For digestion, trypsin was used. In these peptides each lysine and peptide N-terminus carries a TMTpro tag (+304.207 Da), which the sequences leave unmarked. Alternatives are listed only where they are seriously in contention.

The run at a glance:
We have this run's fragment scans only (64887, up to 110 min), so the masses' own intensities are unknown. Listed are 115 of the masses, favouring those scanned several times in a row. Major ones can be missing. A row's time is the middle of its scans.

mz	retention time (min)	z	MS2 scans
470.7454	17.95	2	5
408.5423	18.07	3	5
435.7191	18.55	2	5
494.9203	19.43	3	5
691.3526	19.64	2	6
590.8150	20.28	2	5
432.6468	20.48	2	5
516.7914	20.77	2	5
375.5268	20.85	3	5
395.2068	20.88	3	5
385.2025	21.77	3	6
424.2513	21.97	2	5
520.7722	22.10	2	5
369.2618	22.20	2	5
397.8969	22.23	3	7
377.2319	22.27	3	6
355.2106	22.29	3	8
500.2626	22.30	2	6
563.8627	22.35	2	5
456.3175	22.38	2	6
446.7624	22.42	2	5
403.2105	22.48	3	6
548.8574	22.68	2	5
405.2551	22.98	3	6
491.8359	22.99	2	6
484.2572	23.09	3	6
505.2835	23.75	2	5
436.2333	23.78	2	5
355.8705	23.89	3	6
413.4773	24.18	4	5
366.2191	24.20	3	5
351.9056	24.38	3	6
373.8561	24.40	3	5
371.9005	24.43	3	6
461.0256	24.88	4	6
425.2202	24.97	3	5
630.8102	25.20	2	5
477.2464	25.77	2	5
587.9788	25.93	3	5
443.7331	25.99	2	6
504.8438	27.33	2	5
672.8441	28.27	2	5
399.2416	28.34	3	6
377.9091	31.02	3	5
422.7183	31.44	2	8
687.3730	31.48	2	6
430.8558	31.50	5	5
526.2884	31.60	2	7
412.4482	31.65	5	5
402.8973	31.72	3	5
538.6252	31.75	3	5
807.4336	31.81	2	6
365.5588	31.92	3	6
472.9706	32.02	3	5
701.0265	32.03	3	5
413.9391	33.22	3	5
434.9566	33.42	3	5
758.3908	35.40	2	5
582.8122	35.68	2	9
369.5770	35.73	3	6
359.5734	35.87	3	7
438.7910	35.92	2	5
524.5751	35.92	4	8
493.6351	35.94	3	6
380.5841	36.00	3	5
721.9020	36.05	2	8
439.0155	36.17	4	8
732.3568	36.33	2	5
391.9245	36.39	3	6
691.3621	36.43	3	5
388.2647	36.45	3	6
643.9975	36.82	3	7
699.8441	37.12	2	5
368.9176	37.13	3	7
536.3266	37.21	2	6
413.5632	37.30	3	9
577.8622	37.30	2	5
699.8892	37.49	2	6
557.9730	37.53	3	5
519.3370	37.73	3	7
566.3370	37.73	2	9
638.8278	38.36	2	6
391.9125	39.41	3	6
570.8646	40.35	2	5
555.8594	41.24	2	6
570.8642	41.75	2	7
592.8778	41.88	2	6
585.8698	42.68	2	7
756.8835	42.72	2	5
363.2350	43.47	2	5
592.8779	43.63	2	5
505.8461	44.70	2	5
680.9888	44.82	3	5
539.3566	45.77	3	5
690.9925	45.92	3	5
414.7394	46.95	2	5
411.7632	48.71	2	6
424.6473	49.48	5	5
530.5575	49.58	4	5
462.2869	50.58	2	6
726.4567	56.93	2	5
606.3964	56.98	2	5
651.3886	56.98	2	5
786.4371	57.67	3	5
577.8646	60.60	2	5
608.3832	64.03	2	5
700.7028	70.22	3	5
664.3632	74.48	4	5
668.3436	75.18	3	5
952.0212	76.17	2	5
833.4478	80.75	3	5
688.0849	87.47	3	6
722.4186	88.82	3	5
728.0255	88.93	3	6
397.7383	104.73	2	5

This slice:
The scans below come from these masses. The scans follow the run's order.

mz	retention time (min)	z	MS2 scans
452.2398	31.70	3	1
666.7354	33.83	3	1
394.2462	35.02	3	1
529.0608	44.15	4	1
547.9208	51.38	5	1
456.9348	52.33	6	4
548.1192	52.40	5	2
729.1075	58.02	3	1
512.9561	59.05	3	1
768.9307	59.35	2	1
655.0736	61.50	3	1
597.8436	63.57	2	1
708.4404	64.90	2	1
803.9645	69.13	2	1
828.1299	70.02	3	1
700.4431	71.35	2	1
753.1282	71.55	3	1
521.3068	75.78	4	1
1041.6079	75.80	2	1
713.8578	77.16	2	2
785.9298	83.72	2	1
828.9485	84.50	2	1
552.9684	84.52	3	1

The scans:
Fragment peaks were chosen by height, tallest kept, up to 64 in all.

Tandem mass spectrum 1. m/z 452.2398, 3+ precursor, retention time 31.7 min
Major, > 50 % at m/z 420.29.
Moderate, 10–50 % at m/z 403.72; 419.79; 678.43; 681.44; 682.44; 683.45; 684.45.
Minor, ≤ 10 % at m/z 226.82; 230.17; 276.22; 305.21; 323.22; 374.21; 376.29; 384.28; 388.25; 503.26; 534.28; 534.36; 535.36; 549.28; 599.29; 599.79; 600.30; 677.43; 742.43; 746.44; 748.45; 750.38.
Sequence: EDFREQAR, probability 60%
Peak assignments: tag ion 305.21, y3 374.21, y6(2+) 403.72, y4 503.26, b2 549.28

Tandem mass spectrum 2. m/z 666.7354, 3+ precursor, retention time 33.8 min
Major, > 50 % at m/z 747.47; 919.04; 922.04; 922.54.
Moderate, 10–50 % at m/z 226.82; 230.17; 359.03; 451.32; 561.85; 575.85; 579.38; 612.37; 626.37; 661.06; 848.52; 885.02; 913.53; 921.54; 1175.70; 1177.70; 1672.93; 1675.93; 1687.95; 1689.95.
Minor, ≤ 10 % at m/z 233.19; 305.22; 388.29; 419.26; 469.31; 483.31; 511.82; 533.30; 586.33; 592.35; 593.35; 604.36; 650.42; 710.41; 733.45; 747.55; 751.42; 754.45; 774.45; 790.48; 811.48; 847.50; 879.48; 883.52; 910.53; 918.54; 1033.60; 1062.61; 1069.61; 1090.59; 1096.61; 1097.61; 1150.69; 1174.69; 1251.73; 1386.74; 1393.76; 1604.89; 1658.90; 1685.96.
Sequence: NNKGQTPAQK, probability 99%
Peak assignments: tag ion 305.22, b1 419.26, y1 451.32, b3(2+) 483.31, b4(2+) 511.82, b2 533.30, b5(2+) 575.85, y2 579.38, b6(2+) 626.37, y3 650.42, precursor-NH3(3+) 661.06, b8(2+) 710.41, y8(2+) 733.45, y4 747.47, b9(2+) 774.45, y9(2+) 790.48, y5 848.52, y7 1033.60, b5 1150.69, b6 1251.73

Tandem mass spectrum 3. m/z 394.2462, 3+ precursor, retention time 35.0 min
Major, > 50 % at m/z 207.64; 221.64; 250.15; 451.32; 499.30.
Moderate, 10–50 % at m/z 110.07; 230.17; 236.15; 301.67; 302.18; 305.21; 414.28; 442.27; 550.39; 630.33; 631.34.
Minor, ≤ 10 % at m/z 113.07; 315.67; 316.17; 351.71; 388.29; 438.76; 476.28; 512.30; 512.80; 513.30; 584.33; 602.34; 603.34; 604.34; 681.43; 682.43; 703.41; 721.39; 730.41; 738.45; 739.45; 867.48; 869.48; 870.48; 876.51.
Sequence: no confident match

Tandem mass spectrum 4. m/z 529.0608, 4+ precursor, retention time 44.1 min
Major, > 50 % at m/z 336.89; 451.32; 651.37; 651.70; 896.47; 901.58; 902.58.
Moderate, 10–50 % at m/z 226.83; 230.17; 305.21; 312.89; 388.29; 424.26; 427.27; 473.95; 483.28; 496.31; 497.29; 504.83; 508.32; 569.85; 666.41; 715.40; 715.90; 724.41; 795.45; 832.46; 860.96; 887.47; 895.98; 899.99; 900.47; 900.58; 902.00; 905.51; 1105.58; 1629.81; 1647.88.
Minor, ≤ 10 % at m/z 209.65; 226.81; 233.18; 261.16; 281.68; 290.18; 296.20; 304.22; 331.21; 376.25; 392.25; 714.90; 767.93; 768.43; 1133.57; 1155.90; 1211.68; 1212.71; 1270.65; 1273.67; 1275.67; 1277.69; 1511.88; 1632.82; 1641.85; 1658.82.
Sequence: RKDFYESQK, probability 95%
Peak assignments: y2-NH3(2+) 281.68, tag ion 305.21, b3(3+) 336.89, y1 451.32, b6(3+) 483.28, b3-NH3(2+) 496.31, b3(2+) 504.83, b4-NH3(2+) 569.85, y3 666.41, b6-NH3(2+) 715.90, b6(2+) 724.41, b7(2+) 767.93, b7(2+) M+1 768.43, y4 795.45, y6 1105.58

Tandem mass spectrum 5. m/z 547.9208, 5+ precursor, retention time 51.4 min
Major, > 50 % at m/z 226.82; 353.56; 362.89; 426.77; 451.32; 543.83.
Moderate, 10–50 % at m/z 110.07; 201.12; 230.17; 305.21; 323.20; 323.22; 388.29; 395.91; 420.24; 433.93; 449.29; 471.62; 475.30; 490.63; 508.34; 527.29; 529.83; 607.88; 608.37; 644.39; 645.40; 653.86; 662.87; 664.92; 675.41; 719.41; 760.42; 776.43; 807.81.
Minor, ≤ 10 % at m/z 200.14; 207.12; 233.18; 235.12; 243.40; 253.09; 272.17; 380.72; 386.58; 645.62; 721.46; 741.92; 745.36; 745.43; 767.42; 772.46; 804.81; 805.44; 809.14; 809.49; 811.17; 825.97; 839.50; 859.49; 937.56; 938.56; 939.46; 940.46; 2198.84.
Sequence: NKPHVNIGTIGHVDHGK, probability 99%
Peak assignments: H immonium 110.07, tag ion 305.21, y3(2+) 323.20, y4(2+) 380.72, y1 451.32, y2 508.34, y7(2+) 527.29, y3 645.40, y10-H2O(2+) 653.86, y10(2+) 662.87, y11(2+) 719.41, y4 760.42, y12-H2O(2+) 767.42, y12(2+) 776.43, y13(2+) 825.97, y5 859.49

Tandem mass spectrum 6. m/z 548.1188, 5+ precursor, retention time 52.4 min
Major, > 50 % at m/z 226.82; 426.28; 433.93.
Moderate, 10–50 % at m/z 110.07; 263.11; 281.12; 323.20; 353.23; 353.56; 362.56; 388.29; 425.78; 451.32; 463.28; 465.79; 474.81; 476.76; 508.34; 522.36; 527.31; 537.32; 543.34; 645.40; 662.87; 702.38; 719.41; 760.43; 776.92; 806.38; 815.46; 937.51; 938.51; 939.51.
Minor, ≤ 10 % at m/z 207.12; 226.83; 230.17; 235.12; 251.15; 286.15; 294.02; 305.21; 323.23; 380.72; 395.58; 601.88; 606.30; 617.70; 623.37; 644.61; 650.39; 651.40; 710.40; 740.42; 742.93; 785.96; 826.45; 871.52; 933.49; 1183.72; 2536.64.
Against scan 5, this peptide measures about 0.99 Da heavier. Shared peaks include scan 5's y1, y2, y3, y3(2+), y4, y4(2+), y10(2+) and y11(2+). Shifted by that mass, divided by the ion's charge: that scan's y12(2+) to 776.92, y13(2+) to 826.45.
Sequence: NKPHVN(+0.98)IGTIGHVDHGK, probability 99%
Peak assignments: H immonium 110.07, internal PH-CO 207.12, internal PH 235.12, tag ion 305.21, y3(2+) 323.20, b4(3+) 362.56, y4(2+) 380.72, b5(3+) 395.58, b2(2+) 426.28, b6(3+) 433.93, y1 451.32, b3(2+) 474.81, y2 508.34, b4(2+) 543.34, y3 645.40, b6(2+) 650.39, y10(2+) 662.87, y11-H2O(2+) 710.40, y11(2+) 719.41, y4 760.43, y12(2+) 776.92, b9(2+) 785.96, y13(2+) 826.45

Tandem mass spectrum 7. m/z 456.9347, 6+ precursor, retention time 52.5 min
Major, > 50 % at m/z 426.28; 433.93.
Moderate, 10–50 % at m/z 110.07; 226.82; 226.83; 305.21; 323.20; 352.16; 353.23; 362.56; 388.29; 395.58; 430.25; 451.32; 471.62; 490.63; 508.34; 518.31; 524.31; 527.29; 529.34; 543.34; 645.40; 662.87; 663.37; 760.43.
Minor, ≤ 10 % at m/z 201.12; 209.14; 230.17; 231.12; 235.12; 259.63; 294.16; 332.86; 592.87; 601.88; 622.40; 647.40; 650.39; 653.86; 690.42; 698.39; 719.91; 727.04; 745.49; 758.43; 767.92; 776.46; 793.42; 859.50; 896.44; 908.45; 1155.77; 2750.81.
The same neutral mass as scan 6, in a different charge state and at about the same time. Recurring here: scan 6's b6(2+), b6(3+), y1, y2, y3, y3(2+), y4 and y10(2+).
Sequence: NKPHVN(+0.98)IGTIGHVDHGK, probability 98%
Peak assignments: H immonium 110.07, internal PH 235.12, internal GHV 294.16, tag ion 305.21, y3(2+) 323.20, y6(3+) 332.86, internal HVN(+0.98) 352.16, b4(3+) 362.56, b5(3+) 395.58, b2(2+) 426.28, y5(2+) 430.25, b6(3+) 433.93, y1 451.32, b7(3+) 471.62, b8(3+) 490.63, y2 508.34, b9(3+) 524.31, y7(2+) 527.29, b4(2+) 543.34, b5(2+) 592.87, y3 645.40, b6(2+) 650.39, y10-H2O(2+) 653.86, y10(2+) 662.87, y10(2+) M+1 663.37, y4 760.43, y12-H2O(2+) 767.92, y5 859.50

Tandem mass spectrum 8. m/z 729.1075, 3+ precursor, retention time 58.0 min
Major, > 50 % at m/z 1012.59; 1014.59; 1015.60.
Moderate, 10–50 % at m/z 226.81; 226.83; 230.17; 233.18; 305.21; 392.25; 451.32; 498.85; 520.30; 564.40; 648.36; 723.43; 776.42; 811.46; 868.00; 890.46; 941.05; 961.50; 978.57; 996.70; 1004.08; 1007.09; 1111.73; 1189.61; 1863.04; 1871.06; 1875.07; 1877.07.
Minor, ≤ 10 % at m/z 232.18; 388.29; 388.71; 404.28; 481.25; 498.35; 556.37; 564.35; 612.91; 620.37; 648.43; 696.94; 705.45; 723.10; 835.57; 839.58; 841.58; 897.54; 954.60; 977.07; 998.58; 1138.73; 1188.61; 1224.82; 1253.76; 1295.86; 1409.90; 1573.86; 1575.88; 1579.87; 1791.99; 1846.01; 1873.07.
Sequence: SQQQNALDKLK, probability 99%
Peak assignments: tag ion 305.21, b1 392.25, y1 451.32, y3(2+) 498.85, b2 520.30, y4(2+) 556.37, y2 564.40, y5(2+) 612.91, a3 620.37, b3 648.36, y6(2+) 648.43, y7-NH3(2+) 696.94, y7(2+) 705.45, precursor-H2O(3+) 723.10, precursor-NH3(3+) 723.43, b4 776.42, b9(2+) 811.46, b10(2+) 868.00, b5 890.46, y10(2+) 897.54, b6 961.50, y3 996.70, y4 1111.73, b8 1189.61, y5 1224.82, y6 1295.86, y7 1409.90

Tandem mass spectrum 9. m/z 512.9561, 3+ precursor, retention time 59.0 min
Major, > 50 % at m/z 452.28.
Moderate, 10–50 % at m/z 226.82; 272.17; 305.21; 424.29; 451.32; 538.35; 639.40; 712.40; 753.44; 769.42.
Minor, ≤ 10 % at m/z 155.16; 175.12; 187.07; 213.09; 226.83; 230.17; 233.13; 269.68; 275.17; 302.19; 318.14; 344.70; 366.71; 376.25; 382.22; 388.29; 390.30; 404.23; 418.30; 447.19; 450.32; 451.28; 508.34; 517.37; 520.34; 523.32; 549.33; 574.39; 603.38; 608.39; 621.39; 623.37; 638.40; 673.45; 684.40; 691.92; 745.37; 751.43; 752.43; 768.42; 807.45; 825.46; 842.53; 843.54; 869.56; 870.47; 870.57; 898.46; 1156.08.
Sequence: FPYGETSK, probability 99%
Peak assignments: internal GE 187.07, y2(2+) 269.68, tag ion 305.21, internal PYG 318.14, y5-H2O(2+) 404.23, a1 424.29, internal PYGE 447.19, y1 451.32, b1 452.28, y2-H2O 520.34, y2 538.35, b2 549.33, y3-H2O 621.39, y3 639.40, a3 684.40, b3 712.40, b4 769.42, y5-H2O 807.45, y5 825.46, a5 870.47, b5 898.46

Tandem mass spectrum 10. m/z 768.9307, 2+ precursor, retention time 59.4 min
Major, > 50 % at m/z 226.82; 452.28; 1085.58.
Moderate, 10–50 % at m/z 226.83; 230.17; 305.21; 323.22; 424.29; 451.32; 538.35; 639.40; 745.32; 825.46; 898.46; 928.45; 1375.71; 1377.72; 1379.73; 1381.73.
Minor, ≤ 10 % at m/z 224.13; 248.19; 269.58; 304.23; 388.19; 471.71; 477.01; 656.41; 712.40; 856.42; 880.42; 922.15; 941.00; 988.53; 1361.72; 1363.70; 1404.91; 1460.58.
The same neutral mass as scan 9, in a different charge state and at about the same time. The peaks in common include that scan's b1, b3, b5, y1, y2, y3 and y5.
Sequence: FPYGETSK, probability 99%
Peak assignments: tag ion 305.21, a1 424.29, y1 451.32, b1 452.28, y2 538.35, y3 639.40, b3 712.40, y5 825.46, b5 898.46, y6 988.53, y7 1085.58

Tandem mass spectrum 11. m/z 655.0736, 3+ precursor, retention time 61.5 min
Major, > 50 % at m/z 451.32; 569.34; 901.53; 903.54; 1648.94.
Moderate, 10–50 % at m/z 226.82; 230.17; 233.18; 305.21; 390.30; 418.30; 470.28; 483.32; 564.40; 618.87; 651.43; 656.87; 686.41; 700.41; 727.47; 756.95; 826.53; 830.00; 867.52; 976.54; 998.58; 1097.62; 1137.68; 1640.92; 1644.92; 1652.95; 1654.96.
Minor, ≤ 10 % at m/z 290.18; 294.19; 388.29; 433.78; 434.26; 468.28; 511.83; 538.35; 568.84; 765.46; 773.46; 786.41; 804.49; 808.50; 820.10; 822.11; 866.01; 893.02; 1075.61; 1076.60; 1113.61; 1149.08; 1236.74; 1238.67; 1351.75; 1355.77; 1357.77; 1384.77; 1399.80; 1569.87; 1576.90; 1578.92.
Sequence: IKDGDVYIK, probability 99%
Peak assignments: tag ion 305.21, a1 390.30, b1 418.30, y1 451.32, b3(2+) 483.32, b4(2+) 511.83, y2 564.40, b5(2+) 569.34, b6(2+) 618.87, b7(2+) 700.41, y3 727.47, b8(2+) 756.95, y8(2+) 773.46, y4 826.53, y6 998.58, y7 1113.61, b5 1137.68, b6 1236.74, b7 1399.80

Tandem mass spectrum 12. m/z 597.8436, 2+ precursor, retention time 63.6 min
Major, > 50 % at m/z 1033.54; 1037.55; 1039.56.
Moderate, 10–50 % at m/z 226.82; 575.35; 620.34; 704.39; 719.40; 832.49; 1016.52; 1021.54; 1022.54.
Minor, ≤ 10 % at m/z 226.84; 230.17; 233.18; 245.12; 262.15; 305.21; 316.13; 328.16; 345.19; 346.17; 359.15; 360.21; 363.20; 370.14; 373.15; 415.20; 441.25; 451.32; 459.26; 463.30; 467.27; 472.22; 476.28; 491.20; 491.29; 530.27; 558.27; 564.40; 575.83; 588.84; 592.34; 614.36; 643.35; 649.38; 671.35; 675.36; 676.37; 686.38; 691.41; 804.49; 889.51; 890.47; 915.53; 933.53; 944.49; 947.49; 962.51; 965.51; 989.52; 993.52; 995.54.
Sequence: WEVITSR, probability 99%
Peak assignments: y2-NH3 245.12, y2 262.15, tag ion 305.21, y3-H2O 345.19, y3-NH3 346.17, y3 363.20, y4-NH3 459.26, a1 463.30, y4 476.28, b1 491.29, y5 575.35, precursor-H2O(2+) 588.84, a2 592.34, b2 620.34, y6-H2O 686.38, a3 691.41, y6 704.39, b3 719.40, a4 804.49, b4 832.49, b5-H2O 915.53, b5 933.53

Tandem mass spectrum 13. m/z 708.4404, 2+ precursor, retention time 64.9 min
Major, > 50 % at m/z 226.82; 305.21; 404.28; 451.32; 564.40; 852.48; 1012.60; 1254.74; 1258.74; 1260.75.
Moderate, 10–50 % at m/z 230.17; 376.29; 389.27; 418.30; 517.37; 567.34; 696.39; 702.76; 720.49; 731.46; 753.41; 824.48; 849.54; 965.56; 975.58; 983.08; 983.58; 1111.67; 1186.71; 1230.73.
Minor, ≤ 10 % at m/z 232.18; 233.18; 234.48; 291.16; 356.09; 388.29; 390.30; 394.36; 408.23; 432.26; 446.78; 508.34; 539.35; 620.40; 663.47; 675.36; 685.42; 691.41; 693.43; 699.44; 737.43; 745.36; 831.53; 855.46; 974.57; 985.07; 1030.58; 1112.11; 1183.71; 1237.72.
Sequence: VYEGVLK, probability 99%
Peak assignments: tag ion 305.21, a1 376.29, b1 404.28, y1 451.32, a2 539.35, y2 564.40, b2 567.34, y3 663.47, b3 696.39, y4 720.49, b4 753.41, a5 824.48, y5-H2O 831.53, y5 849.54, b5 852.48, b6 965.56, y6 1012.60

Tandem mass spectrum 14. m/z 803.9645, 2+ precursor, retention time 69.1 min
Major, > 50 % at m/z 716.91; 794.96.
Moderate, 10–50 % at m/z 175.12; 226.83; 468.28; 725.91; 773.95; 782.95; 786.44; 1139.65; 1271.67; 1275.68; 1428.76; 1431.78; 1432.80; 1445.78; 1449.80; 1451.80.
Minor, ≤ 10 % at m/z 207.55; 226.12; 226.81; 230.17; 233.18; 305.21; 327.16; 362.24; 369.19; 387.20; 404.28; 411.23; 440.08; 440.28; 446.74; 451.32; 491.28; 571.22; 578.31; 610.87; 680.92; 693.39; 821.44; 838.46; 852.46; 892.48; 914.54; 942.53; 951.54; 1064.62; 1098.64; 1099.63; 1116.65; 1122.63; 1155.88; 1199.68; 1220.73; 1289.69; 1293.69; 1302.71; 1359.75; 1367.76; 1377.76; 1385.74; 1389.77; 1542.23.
Sequence: GESFLLLRPDR, probability 99%
Peak assignments: y1 175.12, tag ion 305.21, b1 362.24, y3-H2O 369.19, y3 387.20, b2 491.28, b3 578.31, b8(2+) 610.87, b10(2+) 716.91, precursor-H2O(2+) 794.96, b5 838.46, b6 951.54, b7 1064.62, y9-H2O 1098.64, y9-NH3 1099.63, y9 1116.65, b8 1220.73, b10 1432.80

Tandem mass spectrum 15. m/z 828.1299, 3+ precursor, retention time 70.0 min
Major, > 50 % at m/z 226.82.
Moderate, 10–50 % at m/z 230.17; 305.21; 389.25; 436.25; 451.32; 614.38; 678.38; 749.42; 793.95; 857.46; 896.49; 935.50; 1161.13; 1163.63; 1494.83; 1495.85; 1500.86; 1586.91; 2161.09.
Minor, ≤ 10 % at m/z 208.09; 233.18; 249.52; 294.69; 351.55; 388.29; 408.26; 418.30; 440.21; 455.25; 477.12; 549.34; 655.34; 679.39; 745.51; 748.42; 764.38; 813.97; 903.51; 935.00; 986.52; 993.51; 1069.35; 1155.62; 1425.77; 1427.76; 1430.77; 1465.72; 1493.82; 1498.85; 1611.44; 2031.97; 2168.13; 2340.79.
Sequence: MIEAFPAKEGADYK, probability 99%
Peak assignments: tag ion 305.21, a1 408.26, b1 436.25, y1 451.32, b2 549.34, y2 614.38, b3 678.38, b4 749.42, y9(2+) 793.95, y5 857.46, b5 896.49, b12(2+) 935.00, b12(2+) M+1 935.50, y6 986.52, y9 1586.91

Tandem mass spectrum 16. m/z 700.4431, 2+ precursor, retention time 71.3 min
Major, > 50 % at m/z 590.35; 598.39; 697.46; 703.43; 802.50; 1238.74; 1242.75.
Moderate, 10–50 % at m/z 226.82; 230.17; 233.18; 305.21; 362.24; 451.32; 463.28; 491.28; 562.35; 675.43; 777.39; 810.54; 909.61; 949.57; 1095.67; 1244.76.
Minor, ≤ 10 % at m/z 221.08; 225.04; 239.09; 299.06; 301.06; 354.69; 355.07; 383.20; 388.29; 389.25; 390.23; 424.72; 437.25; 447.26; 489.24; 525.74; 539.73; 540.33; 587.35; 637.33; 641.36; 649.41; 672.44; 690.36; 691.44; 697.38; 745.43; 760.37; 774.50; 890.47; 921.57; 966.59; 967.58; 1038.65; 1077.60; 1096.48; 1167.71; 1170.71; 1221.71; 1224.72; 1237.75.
Sequence: GEVIVFK, probability 99%
Peak assignments: tag ion 305.21, b1 362.24, y1 451.32, a2 463.28, b2 491.28, a3 562.35, b3 590.35, y2 598.39, a4 675.43, precursor-H2O(2+) 691.44, y3 697.46, b4 703.43, a5 774.50, b5 802.50, y4 810.54, y5 909.61, a6 921.57, b6 949.57, y6 1038.65

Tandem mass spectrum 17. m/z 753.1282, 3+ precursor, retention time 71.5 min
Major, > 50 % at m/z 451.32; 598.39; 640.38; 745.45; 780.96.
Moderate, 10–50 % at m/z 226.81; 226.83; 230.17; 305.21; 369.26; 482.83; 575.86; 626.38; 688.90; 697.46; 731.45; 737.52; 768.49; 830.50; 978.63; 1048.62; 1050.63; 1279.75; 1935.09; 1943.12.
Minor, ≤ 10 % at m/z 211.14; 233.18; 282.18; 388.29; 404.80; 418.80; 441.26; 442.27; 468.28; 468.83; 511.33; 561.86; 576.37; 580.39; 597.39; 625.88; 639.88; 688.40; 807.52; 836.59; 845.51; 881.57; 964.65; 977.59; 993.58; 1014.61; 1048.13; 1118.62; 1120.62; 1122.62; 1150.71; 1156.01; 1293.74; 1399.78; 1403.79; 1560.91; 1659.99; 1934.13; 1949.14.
Sequence: KVQGEEPLAVFK, probability 99%
Peak assignments: internal PL 211.14, internal PLA 282.18, tag ion 305.21, b1(2+) 369.26, b2(2+) 418.80, y1 451.32, b3(2+) 482.83, b4(2+) 511.33, b5(2+) 575.86, y2 598.39, b6(2+) 640.38, b7(2+) 688.90, y3 697.46, b1 737.52, b8(2+) 745.45, y4 768.49, b9(2+) 780.96, b10(2+) 830.50, b2 836.59, y5 881.57, b3 964.65, y6 978.63, b5 1150.71, b6 1279.75, y9 1293.74, y10-H2O 1403.79, b10 1659.99

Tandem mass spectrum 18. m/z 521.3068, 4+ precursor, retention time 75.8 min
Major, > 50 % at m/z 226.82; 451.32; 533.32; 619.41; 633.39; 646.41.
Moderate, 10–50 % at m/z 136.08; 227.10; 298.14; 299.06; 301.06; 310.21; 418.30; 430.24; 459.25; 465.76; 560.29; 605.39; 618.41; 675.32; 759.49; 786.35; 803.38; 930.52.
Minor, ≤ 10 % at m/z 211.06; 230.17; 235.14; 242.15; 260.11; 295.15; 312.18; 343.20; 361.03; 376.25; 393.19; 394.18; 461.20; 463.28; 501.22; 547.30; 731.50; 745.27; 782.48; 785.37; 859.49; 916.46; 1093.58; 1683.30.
Sequence: ASGLPEAYVASLPAK, probability 99%
Peak assignments: Y immonium 136.08, internal PEA 298.14, y3(2+) 310.21, b1 376.25, y1 451.32, internal PEAY 461.20, b2 463.28, a4 605.39, y3 619.41, b4 633.39, b6 859.49, b7 930.52, b8 1093.58

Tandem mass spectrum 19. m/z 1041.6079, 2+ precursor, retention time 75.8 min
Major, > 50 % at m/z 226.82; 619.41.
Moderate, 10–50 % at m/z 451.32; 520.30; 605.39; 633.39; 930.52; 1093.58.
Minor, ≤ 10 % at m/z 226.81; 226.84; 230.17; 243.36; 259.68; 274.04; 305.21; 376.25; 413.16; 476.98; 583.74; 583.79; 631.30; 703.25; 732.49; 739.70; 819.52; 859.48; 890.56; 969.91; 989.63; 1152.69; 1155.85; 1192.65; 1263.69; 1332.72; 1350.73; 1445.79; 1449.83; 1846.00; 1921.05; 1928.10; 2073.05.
The same neutral mass as scan 18, in a different charge state and at about the same time. Recurring here: that scan's b1, b4, b6, b7, b8, y1 and y3.
Sequence: ASGLPEAYVASLPAK, probability 99%
Peak assignments: tag ion 305.21, b1 376.25, y1 451.32, b3 520.30, a4 605.39, y3 619.41, b4 633.39, y4 732.49, y5 819.52, b6 859.48, y6 890.56, b7 930.52, y7 989.63, b8 1093.58, y8 1152.69, b9 1192.65, b10 1263.69, b11-H2O 1332.72, b11 1350.73, b12-H2O 1445.79, y11 1449.83

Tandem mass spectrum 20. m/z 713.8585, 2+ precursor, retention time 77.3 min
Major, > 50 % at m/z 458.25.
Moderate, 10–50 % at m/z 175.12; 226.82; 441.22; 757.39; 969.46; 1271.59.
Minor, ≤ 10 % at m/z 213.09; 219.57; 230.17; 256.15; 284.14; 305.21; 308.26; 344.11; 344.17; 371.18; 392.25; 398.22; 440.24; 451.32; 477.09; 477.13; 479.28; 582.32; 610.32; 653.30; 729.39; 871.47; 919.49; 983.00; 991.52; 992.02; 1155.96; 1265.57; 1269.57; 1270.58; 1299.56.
Sequence: SSMFPDPWR, probability 99%
Peak assignments: y1 175.12, internal PD 213.09, internal PW-CO 256.15, internal PW 284.14, tag ion 305.21, y2-NH3 344.17, b1 392.25, y3-H2O 440.24, y3-NH3 441.22, y3 458.25, b2 479.28, a3 582.32, b3 610.32, y5-NH3 653.30, a4 729.39, b4 757.39, b6 969.46

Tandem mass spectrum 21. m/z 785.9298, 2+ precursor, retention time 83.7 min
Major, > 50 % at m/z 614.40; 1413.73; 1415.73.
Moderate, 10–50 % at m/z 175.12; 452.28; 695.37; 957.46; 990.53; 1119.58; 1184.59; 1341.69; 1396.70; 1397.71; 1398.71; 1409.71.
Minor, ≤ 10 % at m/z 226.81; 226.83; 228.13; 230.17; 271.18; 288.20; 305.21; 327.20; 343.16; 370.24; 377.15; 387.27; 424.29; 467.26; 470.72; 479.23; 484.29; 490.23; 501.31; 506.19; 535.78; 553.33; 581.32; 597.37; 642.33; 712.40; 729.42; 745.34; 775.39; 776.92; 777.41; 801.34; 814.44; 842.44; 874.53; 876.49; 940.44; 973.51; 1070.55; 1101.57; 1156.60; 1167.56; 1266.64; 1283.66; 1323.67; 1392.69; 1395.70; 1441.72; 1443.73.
Sequence: FENFDINVLR, probability 99%
Peak assignments: y1 175.12, internal IN 228.13, y2-NH3 271.18, y2 288.20, tag ion 305.21, internal INV 327.20, internal DIN 343.16, y3-NH3 370.24, internal NFD 377.15, y3 387.27, a1 424.29, b1 452.28, y4-NH3 484.29, internal NFDI 490.23, y4 501.31, internal ENFD 506.19, a2 553.33, b2 581.32, y5-NH3 597.37, y5 614.40, b3 695.37, y6-NH3 712.40, y6 729.42, precursor-H2O(2+) 776.92, precursor-NH3(2+) 777.41, a4 814.44, b4 842.44, y7 876.49, b5-NH3 940.44, b5 957.46, y8-NH3 973.51, y8 990.53, b6 1070.55, y9-H2O 1101.57, y9 1119.58, b7-NH3 1167.56, b7 1184.59, b8-NH3 1266.64, b8 1283.66

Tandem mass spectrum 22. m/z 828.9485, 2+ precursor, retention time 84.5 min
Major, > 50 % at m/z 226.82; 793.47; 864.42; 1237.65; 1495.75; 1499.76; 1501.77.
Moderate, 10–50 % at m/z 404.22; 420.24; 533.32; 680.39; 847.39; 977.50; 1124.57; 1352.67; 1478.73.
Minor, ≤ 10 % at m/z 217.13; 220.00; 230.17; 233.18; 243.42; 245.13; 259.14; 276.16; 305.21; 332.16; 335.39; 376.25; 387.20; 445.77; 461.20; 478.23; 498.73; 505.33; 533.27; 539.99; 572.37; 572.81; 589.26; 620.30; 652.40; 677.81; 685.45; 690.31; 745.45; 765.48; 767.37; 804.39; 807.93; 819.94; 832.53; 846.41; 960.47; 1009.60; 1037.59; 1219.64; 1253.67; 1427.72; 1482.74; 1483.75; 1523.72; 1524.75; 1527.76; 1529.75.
Sequence: DLFLPFSEQTR, probability 99%
Peak assignments: internal PF-CO 217.13, internal PF 245.13, y2-NH3 259.14, y2 276.16, tag ion 305.21, internal PFS 332.16, y3-NH3 387.20, y3 404.22, b1 420.24, internal PFSE 461.20, a2 505.33, y4 533.27, b2 533.32, internal PFSEQ 589.26, y5 620.30, a3 652.40, b3 680.39, internal PFSEQT 690.31, a4 765.48, y6 767.37, b4 793.47, precursor-H2O(2+) 819.94, y7-H2O 846.41, y7-NH3 847.39, y7 864.42, y8-NH3 960.47, y8 977.50, a6 1009.60, b6 1037.59, y9 1124.57, y10-H2O 1219.64, y10 1237.65, b8 1253.67

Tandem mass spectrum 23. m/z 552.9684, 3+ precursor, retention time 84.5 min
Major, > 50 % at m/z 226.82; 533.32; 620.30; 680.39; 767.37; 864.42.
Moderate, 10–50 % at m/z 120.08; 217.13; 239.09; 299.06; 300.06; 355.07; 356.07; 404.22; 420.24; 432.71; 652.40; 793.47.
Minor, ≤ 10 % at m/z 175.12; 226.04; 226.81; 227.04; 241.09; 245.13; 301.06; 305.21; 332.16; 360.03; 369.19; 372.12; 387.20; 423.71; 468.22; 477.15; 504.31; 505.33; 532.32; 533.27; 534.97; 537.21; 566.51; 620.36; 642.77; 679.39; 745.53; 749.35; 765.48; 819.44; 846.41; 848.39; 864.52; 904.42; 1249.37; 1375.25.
Same neutral mass as scan 22, in a different charge state and at about the same time. Recurring here: that scan's b2, b3, b4, y3, y4, y5, y6 and y7.
Sequence: DLFLPFSEQTR, probability 99%
Peak assignments: F immonium 120.08, y1 175.12, internal PF-CO 217.13, internal PF 245.13, tag ion 305.21, internal PFS 332.16, y3-NH3 387.20, y3 404.22, b1 420.24, y7-H2O(2+) 423.71, y7(2+) 432.71, a2 505.33, y4 533.27, b2 533.32, y5 620.30, a3 652.40, b3 680.39, y6-H2O 749.35, a4 765.48, y6 767.37, b4 793.47, y7-H2O 846.41, y7 864.42

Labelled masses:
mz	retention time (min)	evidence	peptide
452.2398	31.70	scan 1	EDFREQAR (uncertain)
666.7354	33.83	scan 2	NNKGQTPAQK
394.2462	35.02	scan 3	unknown
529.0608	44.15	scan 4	RKDFYESQK
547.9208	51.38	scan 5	NKPHVNIGTIGHVDHGK
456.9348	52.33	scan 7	NKPHVN(+0.98)IGTIGHVDHGK
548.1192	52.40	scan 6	NKPHVN(+0.98)IGTIGHVDHGK
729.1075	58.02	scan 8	SQQQNALDKLK
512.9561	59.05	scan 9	FPYGETSK
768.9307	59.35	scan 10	FPYGETSK
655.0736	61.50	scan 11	IKDGDVYIK
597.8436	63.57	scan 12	WEVITSR
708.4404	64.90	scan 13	VYEGVLK
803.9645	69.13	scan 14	GESFLLLRPDR
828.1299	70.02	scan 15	MIEAFPAKEGADYK
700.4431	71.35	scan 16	GEVIVFK
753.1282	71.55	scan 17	KVQGEEPLAVFK
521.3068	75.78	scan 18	ASGLPEAYVASLPAK
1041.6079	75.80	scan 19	ASGLPEAYVASLPAK
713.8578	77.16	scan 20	SSMFPDPWR
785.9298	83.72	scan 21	FENFDINVLR
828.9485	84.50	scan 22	DLFLPFSEQTR
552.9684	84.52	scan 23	DLFLPFSEQTR